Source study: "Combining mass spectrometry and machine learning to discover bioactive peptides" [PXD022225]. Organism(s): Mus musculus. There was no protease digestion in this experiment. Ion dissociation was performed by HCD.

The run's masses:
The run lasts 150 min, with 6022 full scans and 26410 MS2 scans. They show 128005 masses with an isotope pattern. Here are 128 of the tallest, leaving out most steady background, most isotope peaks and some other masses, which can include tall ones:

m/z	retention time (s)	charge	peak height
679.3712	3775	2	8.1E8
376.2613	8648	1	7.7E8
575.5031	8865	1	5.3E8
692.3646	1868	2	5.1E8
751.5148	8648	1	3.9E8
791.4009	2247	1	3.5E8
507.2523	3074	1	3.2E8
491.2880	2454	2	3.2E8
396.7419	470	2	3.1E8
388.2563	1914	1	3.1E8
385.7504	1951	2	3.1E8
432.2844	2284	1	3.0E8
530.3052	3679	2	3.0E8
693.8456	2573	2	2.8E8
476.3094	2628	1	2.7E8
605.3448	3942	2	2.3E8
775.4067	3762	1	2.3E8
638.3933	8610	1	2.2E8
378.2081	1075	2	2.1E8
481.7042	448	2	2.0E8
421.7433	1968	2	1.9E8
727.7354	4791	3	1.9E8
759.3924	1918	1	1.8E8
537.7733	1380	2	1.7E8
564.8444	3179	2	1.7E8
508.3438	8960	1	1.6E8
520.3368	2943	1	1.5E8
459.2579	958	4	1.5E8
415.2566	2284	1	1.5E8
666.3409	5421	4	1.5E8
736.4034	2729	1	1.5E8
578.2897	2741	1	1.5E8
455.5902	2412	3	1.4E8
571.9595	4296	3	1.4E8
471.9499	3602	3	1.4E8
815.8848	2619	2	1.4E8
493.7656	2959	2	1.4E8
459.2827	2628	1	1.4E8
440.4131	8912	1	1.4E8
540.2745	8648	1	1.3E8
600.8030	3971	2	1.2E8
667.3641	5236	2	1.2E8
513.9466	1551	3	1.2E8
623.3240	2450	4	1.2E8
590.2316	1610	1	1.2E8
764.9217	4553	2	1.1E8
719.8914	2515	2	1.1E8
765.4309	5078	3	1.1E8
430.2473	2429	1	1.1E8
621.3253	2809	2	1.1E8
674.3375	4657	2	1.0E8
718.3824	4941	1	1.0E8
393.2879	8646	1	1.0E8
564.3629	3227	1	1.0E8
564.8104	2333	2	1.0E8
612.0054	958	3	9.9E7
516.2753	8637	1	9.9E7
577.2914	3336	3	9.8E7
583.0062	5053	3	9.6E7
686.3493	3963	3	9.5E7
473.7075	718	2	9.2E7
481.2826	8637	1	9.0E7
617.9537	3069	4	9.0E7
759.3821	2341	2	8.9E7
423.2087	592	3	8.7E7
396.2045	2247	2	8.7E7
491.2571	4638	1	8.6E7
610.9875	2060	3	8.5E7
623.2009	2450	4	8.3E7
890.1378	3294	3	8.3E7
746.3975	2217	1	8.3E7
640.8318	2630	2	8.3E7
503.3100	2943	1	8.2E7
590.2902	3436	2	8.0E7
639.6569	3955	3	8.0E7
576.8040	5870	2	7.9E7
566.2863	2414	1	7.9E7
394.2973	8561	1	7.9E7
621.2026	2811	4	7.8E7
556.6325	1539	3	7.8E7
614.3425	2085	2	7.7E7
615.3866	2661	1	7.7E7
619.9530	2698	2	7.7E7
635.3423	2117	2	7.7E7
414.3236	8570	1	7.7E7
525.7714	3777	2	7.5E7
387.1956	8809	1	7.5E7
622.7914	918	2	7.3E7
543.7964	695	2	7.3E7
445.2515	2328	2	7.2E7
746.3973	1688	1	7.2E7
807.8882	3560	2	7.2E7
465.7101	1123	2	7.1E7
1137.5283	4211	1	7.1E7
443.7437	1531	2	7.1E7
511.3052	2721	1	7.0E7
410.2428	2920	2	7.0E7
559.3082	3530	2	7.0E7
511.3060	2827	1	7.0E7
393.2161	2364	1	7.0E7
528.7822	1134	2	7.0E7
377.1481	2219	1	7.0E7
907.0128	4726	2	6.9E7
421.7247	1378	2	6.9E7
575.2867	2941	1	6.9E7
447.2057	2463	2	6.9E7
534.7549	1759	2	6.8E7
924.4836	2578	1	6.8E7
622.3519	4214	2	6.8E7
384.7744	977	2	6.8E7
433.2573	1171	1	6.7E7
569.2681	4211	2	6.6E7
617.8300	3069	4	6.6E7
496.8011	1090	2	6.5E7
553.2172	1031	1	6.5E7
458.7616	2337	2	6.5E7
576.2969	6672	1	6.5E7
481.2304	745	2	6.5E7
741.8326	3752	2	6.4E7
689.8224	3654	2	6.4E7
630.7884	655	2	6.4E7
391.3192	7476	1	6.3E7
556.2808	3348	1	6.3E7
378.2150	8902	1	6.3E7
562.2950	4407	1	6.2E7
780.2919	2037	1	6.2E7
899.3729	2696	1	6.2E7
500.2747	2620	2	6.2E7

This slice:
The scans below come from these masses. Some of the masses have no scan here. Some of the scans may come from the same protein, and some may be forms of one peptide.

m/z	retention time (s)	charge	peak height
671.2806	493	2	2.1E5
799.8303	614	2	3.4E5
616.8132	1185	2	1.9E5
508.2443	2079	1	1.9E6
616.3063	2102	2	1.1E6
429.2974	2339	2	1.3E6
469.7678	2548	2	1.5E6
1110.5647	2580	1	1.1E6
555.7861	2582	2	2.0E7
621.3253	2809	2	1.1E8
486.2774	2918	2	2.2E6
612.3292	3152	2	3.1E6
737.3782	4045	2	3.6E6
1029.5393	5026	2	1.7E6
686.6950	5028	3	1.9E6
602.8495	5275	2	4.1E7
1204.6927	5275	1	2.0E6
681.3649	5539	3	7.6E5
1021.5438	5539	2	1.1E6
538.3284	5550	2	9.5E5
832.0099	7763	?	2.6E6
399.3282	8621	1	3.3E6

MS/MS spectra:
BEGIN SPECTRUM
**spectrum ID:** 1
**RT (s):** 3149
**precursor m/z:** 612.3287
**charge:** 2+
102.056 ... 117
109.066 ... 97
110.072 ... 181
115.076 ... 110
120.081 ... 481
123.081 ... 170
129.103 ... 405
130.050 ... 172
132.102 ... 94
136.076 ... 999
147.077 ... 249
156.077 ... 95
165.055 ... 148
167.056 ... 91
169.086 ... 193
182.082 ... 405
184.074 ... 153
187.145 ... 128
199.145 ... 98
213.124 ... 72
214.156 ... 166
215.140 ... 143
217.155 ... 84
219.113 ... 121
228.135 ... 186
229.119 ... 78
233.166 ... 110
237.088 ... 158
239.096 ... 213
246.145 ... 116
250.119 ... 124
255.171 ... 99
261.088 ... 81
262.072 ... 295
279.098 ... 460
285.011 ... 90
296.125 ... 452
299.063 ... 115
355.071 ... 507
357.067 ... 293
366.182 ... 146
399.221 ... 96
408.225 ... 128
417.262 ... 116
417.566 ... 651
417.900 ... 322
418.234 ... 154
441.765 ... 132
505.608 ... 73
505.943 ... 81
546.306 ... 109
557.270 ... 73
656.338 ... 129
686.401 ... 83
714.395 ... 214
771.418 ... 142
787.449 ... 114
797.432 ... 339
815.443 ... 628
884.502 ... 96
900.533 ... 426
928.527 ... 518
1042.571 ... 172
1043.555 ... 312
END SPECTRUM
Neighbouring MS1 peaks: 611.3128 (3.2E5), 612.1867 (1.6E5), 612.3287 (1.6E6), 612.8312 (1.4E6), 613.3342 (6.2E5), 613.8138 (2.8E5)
Peak annotations: 182.082 [y1+], 296.125 [y2+], 417.262 [b3+], 546.306 [b4+], 714.395 [b6+], 815.443 [b7+], 408.225 [b7++], 928.527 [b8+], 1042.571 [b9+], 279.098 [y2-NH3+], 797.432 [b7-H2O+], 399.221 [b7-H2O++], 233.166 [a2+], 686.401 [a6+], 787.449 [a7+], 900.533 [a8+], 102.056 [imm E], 120.081 [imm F], 136.076 [imm Y]
Match: LFREPATINY
Est. probability: 0.99

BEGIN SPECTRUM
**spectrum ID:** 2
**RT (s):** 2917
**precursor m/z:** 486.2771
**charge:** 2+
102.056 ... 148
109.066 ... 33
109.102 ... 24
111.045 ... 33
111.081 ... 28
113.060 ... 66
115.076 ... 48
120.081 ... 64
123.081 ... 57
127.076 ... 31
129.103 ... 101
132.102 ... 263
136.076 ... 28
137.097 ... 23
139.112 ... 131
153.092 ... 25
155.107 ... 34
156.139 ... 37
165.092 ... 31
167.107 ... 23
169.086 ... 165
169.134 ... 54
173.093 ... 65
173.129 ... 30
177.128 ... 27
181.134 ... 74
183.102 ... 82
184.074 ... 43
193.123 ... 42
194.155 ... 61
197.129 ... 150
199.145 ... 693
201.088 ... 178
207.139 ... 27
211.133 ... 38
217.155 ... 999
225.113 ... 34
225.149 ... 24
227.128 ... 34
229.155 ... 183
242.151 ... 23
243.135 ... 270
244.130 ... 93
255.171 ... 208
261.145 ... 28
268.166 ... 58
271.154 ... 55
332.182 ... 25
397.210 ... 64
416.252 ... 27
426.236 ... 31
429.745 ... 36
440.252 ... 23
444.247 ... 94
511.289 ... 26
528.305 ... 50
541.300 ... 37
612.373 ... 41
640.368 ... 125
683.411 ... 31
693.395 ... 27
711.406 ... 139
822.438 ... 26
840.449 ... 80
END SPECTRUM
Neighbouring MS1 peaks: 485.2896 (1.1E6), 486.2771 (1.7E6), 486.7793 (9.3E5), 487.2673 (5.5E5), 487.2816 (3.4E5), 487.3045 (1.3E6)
Peak annotations: 132.102 [y1+], 261.145 [y2+], 332.182 [y3+], 528.305 [y5+], 244.130 [b2+], 444.247 [b4+], 541.300 [b5+], 271.154 [b5++], 640.368 [b6+], 711.406 [b7+], 840.449 [b8+], 243.135 [y2-H2O+], 426.236 [b4-H2O+], 693.395 [b7-H2O+], 822.438 [b8-H2O+], 416.252 [a4+], 612.373 [a6+], 683.411 [a7+], 268.166 [PVA internal], 397.210 [PVAE internal], 102.056 [imm E]
Match: KDSIPVAEL
Est. probability: 0.99

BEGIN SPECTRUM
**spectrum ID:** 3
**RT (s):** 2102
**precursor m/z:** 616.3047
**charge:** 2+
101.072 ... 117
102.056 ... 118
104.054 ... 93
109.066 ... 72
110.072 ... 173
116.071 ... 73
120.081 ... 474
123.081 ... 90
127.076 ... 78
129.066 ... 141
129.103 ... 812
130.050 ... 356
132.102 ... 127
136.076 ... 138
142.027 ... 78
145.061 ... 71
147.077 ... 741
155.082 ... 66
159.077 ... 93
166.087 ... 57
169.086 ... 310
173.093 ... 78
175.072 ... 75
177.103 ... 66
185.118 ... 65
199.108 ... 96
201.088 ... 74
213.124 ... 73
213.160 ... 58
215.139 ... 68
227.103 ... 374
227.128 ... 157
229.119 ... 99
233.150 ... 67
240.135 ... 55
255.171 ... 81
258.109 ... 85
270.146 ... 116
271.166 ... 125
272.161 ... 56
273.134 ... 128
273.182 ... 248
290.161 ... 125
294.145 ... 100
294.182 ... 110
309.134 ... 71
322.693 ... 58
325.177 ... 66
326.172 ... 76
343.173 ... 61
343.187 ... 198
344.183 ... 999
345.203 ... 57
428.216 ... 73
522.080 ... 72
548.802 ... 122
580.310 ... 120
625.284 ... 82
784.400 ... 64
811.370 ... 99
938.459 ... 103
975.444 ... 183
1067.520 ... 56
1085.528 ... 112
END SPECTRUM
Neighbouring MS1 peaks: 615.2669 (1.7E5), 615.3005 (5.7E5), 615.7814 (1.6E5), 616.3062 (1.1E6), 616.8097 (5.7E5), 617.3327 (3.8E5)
Peak annotations: 147.077 [y1+], 294.145 [y2+], 975.444 [y9+], 129.066 [b2+], 938.459 [b10+], 1085.528 [b11+], 130.050 [y1-NH3+], 240.135 [b3-NH3+], 1067.520 [b11-H2O+], 101.072 [a2+], 625.284 [PPSVED internal], 102.056 [imm E], 120.081 [imm F]
Match: GAKPPSVEDGFQ
Est. probability: 0.90

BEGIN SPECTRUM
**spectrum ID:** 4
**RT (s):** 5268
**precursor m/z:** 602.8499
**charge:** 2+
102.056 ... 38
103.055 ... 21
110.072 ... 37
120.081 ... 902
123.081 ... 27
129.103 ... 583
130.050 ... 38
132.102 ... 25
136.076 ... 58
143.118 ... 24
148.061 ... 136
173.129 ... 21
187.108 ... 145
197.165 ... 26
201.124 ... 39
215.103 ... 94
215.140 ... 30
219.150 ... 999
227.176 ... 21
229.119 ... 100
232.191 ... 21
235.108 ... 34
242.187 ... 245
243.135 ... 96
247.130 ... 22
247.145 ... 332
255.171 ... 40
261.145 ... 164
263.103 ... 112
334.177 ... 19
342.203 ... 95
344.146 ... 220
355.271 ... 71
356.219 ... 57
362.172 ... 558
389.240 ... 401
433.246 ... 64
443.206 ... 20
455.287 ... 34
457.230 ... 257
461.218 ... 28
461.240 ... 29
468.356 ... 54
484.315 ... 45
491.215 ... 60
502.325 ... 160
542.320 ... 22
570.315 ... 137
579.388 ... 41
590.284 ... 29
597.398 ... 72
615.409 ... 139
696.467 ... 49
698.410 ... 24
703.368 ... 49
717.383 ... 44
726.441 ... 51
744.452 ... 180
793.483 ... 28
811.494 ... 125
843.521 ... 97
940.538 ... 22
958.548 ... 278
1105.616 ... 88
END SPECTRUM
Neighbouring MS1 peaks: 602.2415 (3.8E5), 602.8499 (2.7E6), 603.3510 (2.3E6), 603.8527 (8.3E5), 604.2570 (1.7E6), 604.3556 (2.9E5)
Peak annotations: 148.061 [y1+], 261.145 [y2+], 389.240 [y3+], 502.325 [y4+], 615.409 [y5+], 744.452 [y6+], 843.521 [y7+], 958.548 [y8+], 1105.616 [y9+], 247.145 [b2+], 362.172 [b3+], 461.240 [b4+], 590.284 [b5+], 703.368 [b6+], 130.050 [y1-H2O+], 243.135 [y2-H2O+], 484.315 [y4-H2O+], 597.398 [y5-H2O+], 726.441 [y6-H2O+], 940.538 [y8-H2O+], 219.150 [a2+], 334.177 [a3+], 433.246 [a4+], 187.108 [DV-CO internal], 201.124 [VE-CO internal], 215.103 [DV internal], 227.176 [LL internal], 229.119 [VE internal], 235.108 [FD-CO internal], 242.187 [LK internal], 263.103 [FD internal], 342.203 [VEL internal], 344.146 [DVE internal], 355.271 [LLK internal], 356.219 [ELL internal], 455.287 [VELL internal], 457.230 [DVEL internal], 468.356 [LLKL internal], 491.215 [FDVE internal], 102.056 [imm E], 120.081 [imm F]
Match: VFDVELLKLE
Est. probability: 0.99

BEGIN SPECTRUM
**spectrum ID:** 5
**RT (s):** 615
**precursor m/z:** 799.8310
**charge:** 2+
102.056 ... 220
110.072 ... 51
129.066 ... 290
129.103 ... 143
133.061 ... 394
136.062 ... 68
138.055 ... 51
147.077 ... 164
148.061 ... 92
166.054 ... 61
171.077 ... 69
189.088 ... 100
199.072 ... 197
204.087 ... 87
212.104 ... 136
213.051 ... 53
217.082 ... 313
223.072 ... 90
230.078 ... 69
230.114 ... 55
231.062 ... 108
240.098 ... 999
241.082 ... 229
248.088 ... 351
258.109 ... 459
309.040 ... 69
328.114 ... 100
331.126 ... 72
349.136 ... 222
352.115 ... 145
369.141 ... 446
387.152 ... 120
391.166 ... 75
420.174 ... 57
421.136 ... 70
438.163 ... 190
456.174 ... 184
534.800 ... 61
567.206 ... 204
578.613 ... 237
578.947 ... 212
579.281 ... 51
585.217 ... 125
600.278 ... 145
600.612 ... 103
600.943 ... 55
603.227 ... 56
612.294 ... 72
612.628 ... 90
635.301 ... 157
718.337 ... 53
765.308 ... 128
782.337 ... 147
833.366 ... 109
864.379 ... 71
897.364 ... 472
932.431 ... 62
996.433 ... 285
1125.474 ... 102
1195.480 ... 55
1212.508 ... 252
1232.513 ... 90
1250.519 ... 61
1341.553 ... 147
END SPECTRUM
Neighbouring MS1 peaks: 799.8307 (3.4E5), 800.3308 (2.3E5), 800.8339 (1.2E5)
Peak annotations: 133.061 [y1+], 248.088 [y2+], 349.136 [y3+], 420.174 [y4+], 635.301 [y6+], 782.337 [y7+], 897.364 [y8+], 996.433 [y9+], 1125.474 [y10+], 1212.508 [y11+], 1341.553 [y12+], 258.109 [b2+], 387.152 [b3+], 603.227 [b5+], 1250.519 [b11+], 230.078 [y2-H2O+], 231.062 [y2-NH3+], 331.126 [y3-H2O+], 718.337 [y7-CH4SO+], 765.308 [y7-NH3+], 833.366 [y8-CH4SO+], 932.431 [y9-CH4SO+], 1195.480 [y11-NH3+], 240.098 [b2-H2O+], 241.082 [b2-NH3+], 369.141 [b3-H2O+], 456.174 [b4-H2O+], 585.217 [b5-H2O+], 1232.513 [b11-H2O+], 102.056 [a1+], 230.114 [a2+], 189.088 [ES-CO internal], 199.072 [ES-H2O internal], 217.082 [ES internal], 391.166 [DM[Oxidation]K internal]
Match: EQESEVDM[Oxidation]KSATDN
Est. probability: 0.99

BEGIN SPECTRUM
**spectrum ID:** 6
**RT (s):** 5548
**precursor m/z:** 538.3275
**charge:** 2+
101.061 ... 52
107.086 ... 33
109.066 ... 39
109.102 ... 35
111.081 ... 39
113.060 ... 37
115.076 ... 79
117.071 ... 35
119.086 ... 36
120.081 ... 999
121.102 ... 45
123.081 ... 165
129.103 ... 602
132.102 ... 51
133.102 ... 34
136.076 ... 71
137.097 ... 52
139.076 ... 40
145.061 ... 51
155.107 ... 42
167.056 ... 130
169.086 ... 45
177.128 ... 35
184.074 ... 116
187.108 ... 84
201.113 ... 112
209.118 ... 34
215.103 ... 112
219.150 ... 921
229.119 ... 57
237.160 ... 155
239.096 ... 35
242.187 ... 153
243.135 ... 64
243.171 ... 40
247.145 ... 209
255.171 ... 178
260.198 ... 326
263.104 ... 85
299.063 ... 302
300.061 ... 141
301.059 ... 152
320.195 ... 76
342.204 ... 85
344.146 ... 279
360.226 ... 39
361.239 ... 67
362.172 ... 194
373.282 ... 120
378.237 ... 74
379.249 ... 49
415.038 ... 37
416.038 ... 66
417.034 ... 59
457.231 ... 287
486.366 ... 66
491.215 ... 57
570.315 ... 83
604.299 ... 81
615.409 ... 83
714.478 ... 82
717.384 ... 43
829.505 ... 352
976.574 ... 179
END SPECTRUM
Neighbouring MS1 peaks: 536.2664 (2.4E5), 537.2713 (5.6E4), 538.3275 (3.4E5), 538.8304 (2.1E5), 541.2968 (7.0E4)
Relative to scan 4, the neutral mass is about 129.04 Da lighter. The peaks in common include scan 4's b2+ and b3+. Moved by the same mass: scan 4's y2+ to 132.102 (y1+ here), y3+ to 260.198 (y2+ here), y4+ to 373.282 (y3+ here), y5+ to 486.366 (y4+ here), y6+ to 615.409 (y5+ here).
Peak annotations: 132.102 [y1+], 260.198 [y2+], 373.282 [y3+], 486.366 [y4+], 615.409 [y5+], 714.478 [y6+], 829.505 [y7+], 976.574 [y8+], 247.145 [b2+], 362.172 [b3+], 242.187 [y2-H2O+], 243.171 [y2-NH3+], 219.150 [a2+], 187.108 [DV-CO internal], 215.103 [DV internal], 229.119 [VE internal], 243.135 [EL internal], 263.104 [FD internal], 342.204 [VEL internal], 344.146 [DVE internal], 457.231 [DVEL internal], 491.215 [FDVE internal], 120.081 [imm F]
Match: VFDVELLKL
Est. probability: 0.99

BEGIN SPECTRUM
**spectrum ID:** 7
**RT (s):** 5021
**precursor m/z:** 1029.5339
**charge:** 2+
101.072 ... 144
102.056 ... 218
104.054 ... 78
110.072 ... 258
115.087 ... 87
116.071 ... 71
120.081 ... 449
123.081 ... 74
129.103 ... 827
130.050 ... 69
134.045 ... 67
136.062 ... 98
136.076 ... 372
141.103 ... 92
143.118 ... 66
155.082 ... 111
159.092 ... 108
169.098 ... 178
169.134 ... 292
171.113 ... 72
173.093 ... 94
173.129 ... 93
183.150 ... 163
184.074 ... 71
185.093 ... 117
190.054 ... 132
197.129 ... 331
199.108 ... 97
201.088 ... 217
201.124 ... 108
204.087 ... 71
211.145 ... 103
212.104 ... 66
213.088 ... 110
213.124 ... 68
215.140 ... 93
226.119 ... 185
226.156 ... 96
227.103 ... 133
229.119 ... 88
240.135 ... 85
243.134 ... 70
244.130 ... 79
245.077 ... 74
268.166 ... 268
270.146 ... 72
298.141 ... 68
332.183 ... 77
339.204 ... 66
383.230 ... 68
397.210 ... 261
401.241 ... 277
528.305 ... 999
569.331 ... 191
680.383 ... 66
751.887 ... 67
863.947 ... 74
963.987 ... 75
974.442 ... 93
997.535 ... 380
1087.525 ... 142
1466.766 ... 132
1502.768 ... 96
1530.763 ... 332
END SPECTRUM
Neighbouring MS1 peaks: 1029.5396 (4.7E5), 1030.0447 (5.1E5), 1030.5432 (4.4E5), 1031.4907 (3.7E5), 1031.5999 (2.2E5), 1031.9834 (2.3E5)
Against scan 2, the neutral mass is about 1086.51 Da heavier. Recurring here: that scan's y3+ and y5+. Moved by the same mass: scan 2's b4+ to 1530.763 (b14+ here).
Peak annotations: 332.183 [y3+], 528.305 [y5+], 190.054 [b1+], 974.442 [b9+], 1087.525 [b10+], 1530.763 [b14+], 863.947 [b16++], 963.987 [b18++], 243.134 [y2-H2O+], 1466.766 [b14-CH4SO+], 1502.768 [a14+], 997.535 [precursor-CH4SO++], 268.166 [PVA internal], 397.210 [PVAE internal], 102.056 [imm E], 104.054 [imm M]
Match: [Acetyl]-M[Oxidation]NARGLGSELKDSIPVAEL
Est. probability: 0.90

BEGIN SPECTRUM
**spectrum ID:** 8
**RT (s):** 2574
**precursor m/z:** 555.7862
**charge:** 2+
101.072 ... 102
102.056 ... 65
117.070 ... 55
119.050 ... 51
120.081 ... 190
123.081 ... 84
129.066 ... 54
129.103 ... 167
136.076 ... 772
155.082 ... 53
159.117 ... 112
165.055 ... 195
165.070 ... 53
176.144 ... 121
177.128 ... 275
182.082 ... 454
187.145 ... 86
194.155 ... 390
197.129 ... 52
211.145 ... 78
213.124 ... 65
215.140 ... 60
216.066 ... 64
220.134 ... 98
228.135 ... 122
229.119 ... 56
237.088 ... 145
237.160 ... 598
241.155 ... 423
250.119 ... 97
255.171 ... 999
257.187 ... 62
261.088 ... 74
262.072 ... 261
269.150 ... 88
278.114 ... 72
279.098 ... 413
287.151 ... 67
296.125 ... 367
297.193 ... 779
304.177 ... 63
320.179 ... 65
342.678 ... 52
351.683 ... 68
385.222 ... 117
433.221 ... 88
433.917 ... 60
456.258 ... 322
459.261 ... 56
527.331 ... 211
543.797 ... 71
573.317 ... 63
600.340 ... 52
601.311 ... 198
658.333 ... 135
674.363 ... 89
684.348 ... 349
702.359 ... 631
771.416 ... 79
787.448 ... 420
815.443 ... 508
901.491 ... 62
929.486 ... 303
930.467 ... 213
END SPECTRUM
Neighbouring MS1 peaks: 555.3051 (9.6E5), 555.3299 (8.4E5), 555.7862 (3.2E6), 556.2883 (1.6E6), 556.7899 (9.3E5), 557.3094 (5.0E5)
Relative to scan 1, this peptide measures about 113.09 Da lighter. Shared peaks include that scan's y1+ and y2+. Shifted by that mass, divided by the ion's charge: that scan's b3+ to 304.177 (b2+ here), b4+ to 433.221 (b3+ here), b6+ to 601.311 (b5+ here), b7+ to 702.359 (b6+ here), b7++ to 351.683 (b6++ here).
Peak annotations: 182.082 [y1+], 296.125 [y2+], 304.177 [b2+], 433.221 [b3+], 601.311 [b5+], 702.359 [b6+], 351.683 [b6++], 815.443 [b7+], 929.486 [b8+], 278.114 [y2-H2O+], 279.098 [y2-NH3+], 287.151 [b2-NH3+], 684.348 [b6-H2O+], 342.678 [b6-H2O++], 573.317 [a5+], 674.363 [a6+], 787.448 [a7+], 901.491 [a8+], 102.056 [imm E], 120.081 [imm F], 136.076 [imm Y]
Match: FREPATINY
Est. probability: 0.99

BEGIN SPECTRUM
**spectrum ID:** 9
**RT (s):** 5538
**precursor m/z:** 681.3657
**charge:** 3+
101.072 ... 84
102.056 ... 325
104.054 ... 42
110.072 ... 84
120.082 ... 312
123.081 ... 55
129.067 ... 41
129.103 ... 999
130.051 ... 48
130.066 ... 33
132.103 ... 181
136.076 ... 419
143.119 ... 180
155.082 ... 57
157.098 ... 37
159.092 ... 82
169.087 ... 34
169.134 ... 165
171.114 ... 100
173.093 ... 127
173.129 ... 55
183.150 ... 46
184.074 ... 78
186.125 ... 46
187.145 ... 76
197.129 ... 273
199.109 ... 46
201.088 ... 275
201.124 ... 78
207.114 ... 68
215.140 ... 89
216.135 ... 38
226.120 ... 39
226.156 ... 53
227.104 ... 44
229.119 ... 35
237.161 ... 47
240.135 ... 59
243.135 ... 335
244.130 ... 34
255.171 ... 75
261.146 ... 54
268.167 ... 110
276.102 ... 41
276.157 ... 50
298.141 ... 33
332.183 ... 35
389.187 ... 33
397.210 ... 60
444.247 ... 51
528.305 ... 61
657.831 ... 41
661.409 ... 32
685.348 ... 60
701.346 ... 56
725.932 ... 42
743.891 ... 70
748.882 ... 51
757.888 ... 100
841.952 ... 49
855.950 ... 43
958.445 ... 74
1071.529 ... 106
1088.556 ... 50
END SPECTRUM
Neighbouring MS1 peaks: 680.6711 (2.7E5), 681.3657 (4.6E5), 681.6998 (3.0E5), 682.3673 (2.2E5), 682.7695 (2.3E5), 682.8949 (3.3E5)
Relative to scan 7, the neutral mass is about 15.98 Da lighter. Recurring here: scan 7's y3+ and y5+. Shifted by that mass, divided by the ion's charge: scan 7's b9+ to 958.445, b10+ to 1071.529, b16++ to 855.950.
Peak annotations: 132.103 [y1+], 261.146 [y2+], 332.183 [y3+], 528.305 [y5+], 685.348 [b6+], 958.445 [b9+], 1071.529 [b10+], 657.831 [b12++], 701.346 [b13++], 757.888 [b14++], 855.950 [b16++], 243.135 [y2-H2O+], 748.882 [b14-H2O++], 102.056 [imm E], 104.054 [imm M]
Match: [Acetyl]-MNARGLGSELKDSIPVAEL
Est. probability: 0.99

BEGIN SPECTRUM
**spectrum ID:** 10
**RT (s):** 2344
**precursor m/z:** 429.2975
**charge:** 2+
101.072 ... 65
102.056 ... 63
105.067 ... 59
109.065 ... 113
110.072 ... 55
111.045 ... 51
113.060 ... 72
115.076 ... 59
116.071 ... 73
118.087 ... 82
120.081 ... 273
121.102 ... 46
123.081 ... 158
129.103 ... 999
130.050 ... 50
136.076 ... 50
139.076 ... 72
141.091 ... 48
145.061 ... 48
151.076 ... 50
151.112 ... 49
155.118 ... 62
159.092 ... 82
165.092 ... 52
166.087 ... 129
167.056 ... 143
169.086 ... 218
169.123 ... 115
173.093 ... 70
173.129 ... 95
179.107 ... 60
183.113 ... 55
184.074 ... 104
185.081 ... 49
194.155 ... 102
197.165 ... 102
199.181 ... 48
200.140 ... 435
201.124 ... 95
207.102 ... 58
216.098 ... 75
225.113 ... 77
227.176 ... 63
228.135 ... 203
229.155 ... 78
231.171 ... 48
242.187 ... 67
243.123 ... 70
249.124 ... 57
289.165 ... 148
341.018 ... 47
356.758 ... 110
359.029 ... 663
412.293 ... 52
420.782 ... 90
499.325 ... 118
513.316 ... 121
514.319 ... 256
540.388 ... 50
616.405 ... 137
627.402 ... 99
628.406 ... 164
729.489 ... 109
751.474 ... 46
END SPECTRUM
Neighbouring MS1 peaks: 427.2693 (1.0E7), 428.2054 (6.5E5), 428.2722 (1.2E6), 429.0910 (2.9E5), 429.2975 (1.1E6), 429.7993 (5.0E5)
Peak annotations: 118.087 [y1+], 231.171 [y2+], 616.405 [y6+], 729.489 [y7+], 242.187 [b2+], 412.293 [b4+], 540.388 [b5+], 420.782 [precursor-NH3++]
Match: KLGLKSLV
Est. probability: 0.90

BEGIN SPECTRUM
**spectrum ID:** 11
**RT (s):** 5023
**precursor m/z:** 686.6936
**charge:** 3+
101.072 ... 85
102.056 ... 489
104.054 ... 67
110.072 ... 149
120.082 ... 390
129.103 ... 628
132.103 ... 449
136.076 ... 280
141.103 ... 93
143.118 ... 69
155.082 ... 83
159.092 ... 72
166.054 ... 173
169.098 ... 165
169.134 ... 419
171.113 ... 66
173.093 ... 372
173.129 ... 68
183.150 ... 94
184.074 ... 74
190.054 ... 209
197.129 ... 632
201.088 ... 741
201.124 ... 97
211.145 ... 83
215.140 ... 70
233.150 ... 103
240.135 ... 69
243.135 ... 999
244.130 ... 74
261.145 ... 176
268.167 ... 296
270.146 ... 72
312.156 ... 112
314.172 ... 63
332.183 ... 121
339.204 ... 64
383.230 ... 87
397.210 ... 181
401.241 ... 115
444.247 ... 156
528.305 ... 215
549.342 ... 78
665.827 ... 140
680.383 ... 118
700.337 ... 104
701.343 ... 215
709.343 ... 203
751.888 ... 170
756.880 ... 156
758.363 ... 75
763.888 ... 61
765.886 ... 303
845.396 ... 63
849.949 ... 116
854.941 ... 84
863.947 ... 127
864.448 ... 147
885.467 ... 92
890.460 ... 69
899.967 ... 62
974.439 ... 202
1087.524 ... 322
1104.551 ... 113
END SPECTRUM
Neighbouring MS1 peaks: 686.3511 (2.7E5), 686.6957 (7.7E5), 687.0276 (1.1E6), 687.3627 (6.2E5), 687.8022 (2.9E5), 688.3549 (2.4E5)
Same neutral mass as scan 7, at another charge and at about the same time. The peaks in common include that scan's b1+, b9+, b10+, b16++, y3+ and y5+.
Peak annotations: 132.103 [y1+], 261.145 [y2+], 332.183 [y3+], 528.305 [y5+], 190.054 [b1+], 701.343 [b6+], 758.363 [b7+], 845.396 [b8+], 974.439 [b9+], 1087.524 [b10+], 665.827 [b12++], 709.343 [b13++], 765.886 [b14++], 863.947 [b16++], 243.135 [y2-H2O+], 314.172 [y3-H2O+], 700.337 [b13-H2O++], 756.880 [b14-H2O++], 854.941 [b16-H2O++], 890.460 [b17-H2O++], 268.167 [PVA internal], 397.210 [PVAE internal], 444.247 [LKDS internal], 102.056 [imm E], 104.054 [imm M], 864.448 [b16++ 13C]
Match: [Acetyl]-M[Oxidation]NARGLGSELKDSIPVAEL
Est. probability: 0.99

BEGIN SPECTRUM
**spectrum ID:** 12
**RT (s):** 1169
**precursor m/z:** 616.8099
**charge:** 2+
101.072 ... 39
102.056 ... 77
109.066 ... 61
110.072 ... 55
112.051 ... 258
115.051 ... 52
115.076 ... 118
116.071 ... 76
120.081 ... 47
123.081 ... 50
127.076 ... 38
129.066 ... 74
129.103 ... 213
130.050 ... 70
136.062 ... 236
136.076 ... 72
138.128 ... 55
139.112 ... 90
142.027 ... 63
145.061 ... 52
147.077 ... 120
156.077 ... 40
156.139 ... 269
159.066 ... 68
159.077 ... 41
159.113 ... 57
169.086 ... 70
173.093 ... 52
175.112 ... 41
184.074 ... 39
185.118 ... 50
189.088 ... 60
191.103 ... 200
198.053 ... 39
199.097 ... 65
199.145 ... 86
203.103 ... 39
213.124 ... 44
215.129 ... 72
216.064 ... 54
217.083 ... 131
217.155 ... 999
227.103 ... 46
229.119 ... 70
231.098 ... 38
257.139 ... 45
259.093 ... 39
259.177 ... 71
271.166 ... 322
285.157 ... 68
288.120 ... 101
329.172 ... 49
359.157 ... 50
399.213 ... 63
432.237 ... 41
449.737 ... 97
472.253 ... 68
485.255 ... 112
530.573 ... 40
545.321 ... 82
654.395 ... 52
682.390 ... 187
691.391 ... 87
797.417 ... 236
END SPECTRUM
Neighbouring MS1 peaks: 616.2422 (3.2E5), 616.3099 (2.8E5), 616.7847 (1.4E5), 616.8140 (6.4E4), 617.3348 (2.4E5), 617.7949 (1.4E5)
Peak annotations: none made
Match: none found

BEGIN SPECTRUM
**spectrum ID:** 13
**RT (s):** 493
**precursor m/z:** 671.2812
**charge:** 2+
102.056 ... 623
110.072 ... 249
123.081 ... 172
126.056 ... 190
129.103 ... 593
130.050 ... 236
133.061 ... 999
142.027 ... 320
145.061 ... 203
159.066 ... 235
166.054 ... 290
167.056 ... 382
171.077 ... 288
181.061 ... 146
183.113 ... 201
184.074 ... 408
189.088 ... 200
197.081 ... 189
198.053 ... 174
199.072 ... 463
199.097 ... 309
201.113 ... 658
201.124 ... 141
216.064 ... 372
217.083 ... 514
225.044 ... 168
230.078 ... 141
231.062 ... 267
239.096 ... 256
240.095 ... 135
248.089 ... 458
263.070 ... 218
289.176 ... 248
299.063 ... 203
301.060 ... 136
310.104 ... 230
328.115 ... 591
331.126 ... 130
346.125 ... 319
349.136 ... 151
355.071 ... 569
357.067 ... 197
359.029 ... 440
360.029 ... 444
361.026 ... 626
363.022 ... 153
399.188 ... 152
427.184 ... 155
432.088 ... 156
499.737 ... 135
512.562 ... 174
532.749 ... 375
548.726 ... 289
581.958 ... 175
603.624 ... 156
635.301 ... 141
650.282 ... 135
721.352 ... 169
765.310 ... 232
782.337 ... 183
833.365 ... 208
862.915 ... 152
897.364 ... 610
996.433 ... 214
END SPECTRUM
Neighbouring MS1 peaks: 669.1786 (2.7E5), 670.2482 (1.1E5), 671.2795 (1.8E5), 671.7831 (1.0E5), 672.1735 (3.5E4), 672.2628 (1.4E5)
Compared with scan 5, this peptide measures about 257.10 Da lighter. Shared peaks include scan 5's y1+, y2+, y3+, y6+, y7+, y8+ and y9+. Moved by the same mass: that scan's b5+ to 346.125 (b3+ here).
Peak annotations: 133.061 [y1+], 248.089 [y2+], 349.136 [y3+], 635.301 [y6+], 782.337 [y7+], 897.364 [y8+], 996.433 [y9+], 217.083 [b2+], 346.125 [b3+], 230.078 [y2-H2O+], 231.062 [y2-NH3+], 331.126 [y3-H2O+], 765.310 [y7-NH3+], 833.365 [y8-CH4SO+], 199.072 [b2-H2O+], 328.115 [b3-H2O+], 427.184 [b4-H2O+], 102.056 [a1+], 189.088 [a2+]
Match: ESEVDM[Oxidation]KSATDN
Est. probability: 0.99

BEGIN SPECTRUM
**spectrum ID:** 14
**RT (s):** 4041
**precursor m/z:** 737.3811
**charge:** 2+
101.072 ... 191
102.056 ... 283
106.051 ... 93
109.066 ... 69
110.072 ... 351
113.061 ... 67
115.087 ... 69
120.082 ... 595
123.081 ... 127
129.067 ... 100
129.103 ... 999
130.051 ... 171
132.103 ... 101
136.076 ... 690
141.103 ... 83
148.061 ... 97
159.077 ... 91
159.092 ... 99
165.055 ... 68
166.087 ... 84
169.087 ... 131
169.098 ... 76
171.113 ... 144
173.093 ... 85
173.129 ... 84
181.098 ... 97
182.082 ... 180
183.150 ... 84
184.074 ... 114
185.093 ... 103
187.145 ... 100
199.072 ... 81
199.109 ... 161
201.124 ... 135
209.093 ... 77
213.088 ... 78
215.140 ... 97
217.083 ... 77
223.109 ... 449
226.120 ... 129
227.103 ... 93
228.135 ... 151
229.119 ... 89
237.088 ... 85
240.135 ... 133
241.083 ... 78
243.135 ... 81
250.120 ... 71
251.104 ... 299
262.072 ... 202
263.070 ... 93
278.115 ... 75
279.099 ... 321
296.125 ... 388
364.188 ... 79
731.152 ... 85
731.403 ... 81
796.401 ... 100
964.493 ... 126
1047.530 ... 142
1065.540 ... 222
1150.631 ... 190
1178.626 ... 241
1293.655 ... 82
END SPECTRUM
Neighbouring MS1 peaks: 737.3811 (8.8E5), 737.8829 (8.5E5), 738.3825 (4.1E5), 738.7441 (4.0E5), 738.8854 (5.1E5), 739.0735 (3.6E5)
Compared with scan 1, this peptide measures about 250.10 Da heavier. Recurring here: scan 1's y1+ and y2+. Moved by the same mass: scan 1's b4+ to 796.401 (b6+ here), b6+ to 964.493 (b8+ here), b7+ to 1065.540 (b9+ here), b8+ to 1178.626 (b10+ here).
Peak annotations: 182.082 [y1+], 296.125 [y2+], 251.104 [b2+], 364.188 [b3+], 796.401 [b6+], 964.493 [b8+], 1065.540 [b9+], 1178.626 [b10+], 278.115 [y2-H2O+], 279.099 [y2-NH3+], 1047.530 [b9-H2O+], 223.109 [a2+], 1150.631 [a10+], 102.056 [imm E], 120.082 [imm F], 136.076 [imm Y]
Match: SYLFREPATINY
Est. probability: 0.99

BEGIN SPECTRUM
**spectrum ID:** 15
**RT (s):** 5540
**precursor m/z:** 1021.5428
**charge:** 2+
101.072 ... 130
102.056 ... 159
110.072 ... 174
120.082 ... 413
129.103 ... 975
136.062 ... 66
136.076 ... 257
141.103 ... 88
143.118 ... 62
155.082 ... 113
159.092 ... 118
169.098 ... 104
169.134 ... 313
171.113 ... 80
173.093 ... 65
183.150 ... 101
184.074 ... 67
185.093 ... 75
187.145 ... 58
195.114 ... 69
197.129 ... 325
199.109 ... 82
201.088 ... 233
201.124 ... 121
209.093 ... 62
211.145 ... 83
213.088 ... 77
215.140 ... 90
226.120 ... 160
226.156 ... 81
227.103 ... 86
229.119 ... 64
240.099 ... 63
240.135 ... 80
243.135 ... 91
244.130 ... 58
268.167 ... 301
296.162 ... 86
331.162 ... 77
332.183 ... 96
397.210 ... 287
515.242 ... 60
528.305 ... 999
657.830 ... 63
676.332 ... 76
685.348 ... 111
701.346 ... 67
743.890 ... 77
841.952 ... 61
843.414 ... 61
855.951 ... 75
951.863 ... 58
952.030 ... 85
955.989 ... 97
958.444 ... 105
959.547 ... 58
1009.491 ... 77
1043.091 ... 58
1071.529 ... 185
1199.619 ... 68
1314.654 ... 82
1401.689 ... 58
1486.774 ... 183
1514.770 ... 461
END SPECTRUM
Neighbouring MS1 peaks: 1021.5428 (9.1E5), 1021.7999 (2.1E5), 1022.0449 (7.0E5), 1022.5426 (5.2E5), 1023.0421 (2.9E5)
The same neutral mass as scan 9, at another charge and at about the same time. Recurring here: that scan's b6+, b9+, b10+, b12++, b13++, b16++, y3+ and y5+.
Peak annotations: 332.183 [y3+], 528.305 [y5+], 515.242 [b4+], 685.348 [b6+], 958.444 [b9+], 1071.529 [b10+], 1199.619 [b11+], 1314.654 [b12+], 657.830 [b12++], 1401.689 [b13+], 701.346 [b13++], 1514.770 [b14+], 855.951 [b16++], 955.989 [b18++], 243.135 [y2-H2O+], 1486.774 [a14+], 268.167 [PVA internal], 331.162 [KDS internal], 397.210 [PVAE internal], 102.056 [imm E]
Match: [Acetyl]-MNARGLGSELKDSIPVAEL
Est. probability: 0.99

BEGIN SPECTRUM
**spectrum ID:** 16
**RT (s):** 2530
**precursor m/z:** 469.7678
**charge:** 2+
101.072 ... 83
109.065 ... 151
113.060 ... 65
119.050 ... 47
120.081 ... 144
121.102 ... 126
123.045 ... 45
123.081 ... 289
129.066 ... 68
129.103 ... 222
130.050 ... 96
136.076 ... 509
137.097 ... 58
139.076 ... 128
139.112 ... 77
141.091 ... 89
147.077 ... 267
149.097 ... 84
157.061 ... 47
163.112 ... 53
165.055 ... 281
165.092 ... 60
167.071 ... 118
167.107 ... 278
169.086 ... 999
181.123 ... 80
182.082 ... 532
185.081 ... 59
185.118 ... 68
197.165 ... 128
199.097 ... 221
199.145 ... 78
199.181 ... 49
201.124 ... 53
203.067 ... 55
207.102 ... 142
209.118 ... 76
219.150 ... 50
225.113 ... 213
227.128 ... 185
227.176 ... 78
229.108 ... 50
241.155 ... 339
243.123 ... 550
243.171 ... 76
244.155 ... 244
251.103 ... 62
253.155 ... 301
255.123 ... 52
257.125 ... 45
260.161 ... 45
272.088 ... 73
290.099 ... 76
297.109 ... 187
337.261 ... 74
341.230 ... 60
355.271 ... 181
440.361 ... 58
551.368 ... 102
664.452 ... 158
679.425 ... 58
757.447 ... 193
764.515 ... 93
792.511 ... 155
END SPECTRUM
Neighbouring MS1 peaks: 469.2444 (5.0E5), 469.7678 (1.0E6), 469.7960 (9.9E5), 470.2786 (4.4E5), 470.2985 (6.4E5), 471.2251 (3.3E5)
Peak annotations: 182.082 [y1+], 297.109 [y2+], 355.271 [b3+], 757.447 [b7+], 337.261 [b3-H2O+], 136.076 [imm Y]
Match: KLIISSDY
Est. probability: 0.90

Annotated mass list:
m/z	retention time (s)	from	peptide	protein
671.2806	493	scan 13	ESEVDM[Oxidation]KSATDN	Ndufs8
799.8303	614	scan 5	EQESEVDM[Oxidation]KSATDN	Ndufs8
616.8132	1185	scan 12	unlabelled	-
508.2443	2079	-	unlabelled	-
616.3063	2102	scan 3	GAKPPSVEDGFQ	Nsg2
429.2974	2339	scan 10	KLGLKSLV	H1-4 (or a close relative)
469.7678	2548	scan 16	KLIISSDY	Fkbp1a
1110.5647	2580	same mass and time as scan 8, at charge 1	FREPATINY	Ndufs8
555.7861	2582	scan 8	FREPATINY	Ndufs8
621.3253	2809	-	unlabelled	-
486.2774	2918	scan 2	KDSIPVAEL	Pomp
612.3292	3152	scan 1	LFREPATINY	Ndufs8
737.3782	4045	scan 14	SYLFREPATINY	Ndufs8
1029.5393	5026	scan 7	[Acetyl]-M[Oxidation]NARGLGSELKDSIPVAEL	Pomp
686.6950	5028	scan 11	[Acetyl]-M[Oxidation]NARGLGSELKDSIPVAEL	Pomp
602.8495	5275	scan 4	VFDVELLKLE	Fkbp1a
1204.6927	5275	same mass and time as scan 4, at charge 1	VFDVELLKLE	Fkbp1a
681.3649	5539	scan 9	[Acetyl]-MNARGLGSELKDSIPVAEL	Pomp
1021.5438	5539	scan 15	[Acetyl]-MNARGLGSELKDSIPVAEL	Pomp
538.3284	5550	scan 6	VFDVELLKL	Fkbp1a
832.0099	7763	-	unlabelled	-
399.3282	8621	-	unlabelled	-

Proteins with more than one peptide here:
- Scans 1, 5, 8, 13 and 14: 5 peptides of NADH dehydrogenase [ubiquinone] iron-sulfur protein 8, mitochondrial (Ndufs8, Q8K3J1). These scans cover residues 43-56 and 75-86 of its 212 residues.
- Scans 2, 7, 9, 11 and 15: 2 peptides of Proteasome maturation protein (Pomp, Q9CQT5). These scans cover residues 1-19 of its 141 residues.
- Scans 4, 6 and 16: 3 peptides of Peptidyl-prolyl cis-trans isomerase FKBP1A (Fkbp1a, P26883). These scans cover residues 74-81 and 99-108 of its 108 residues.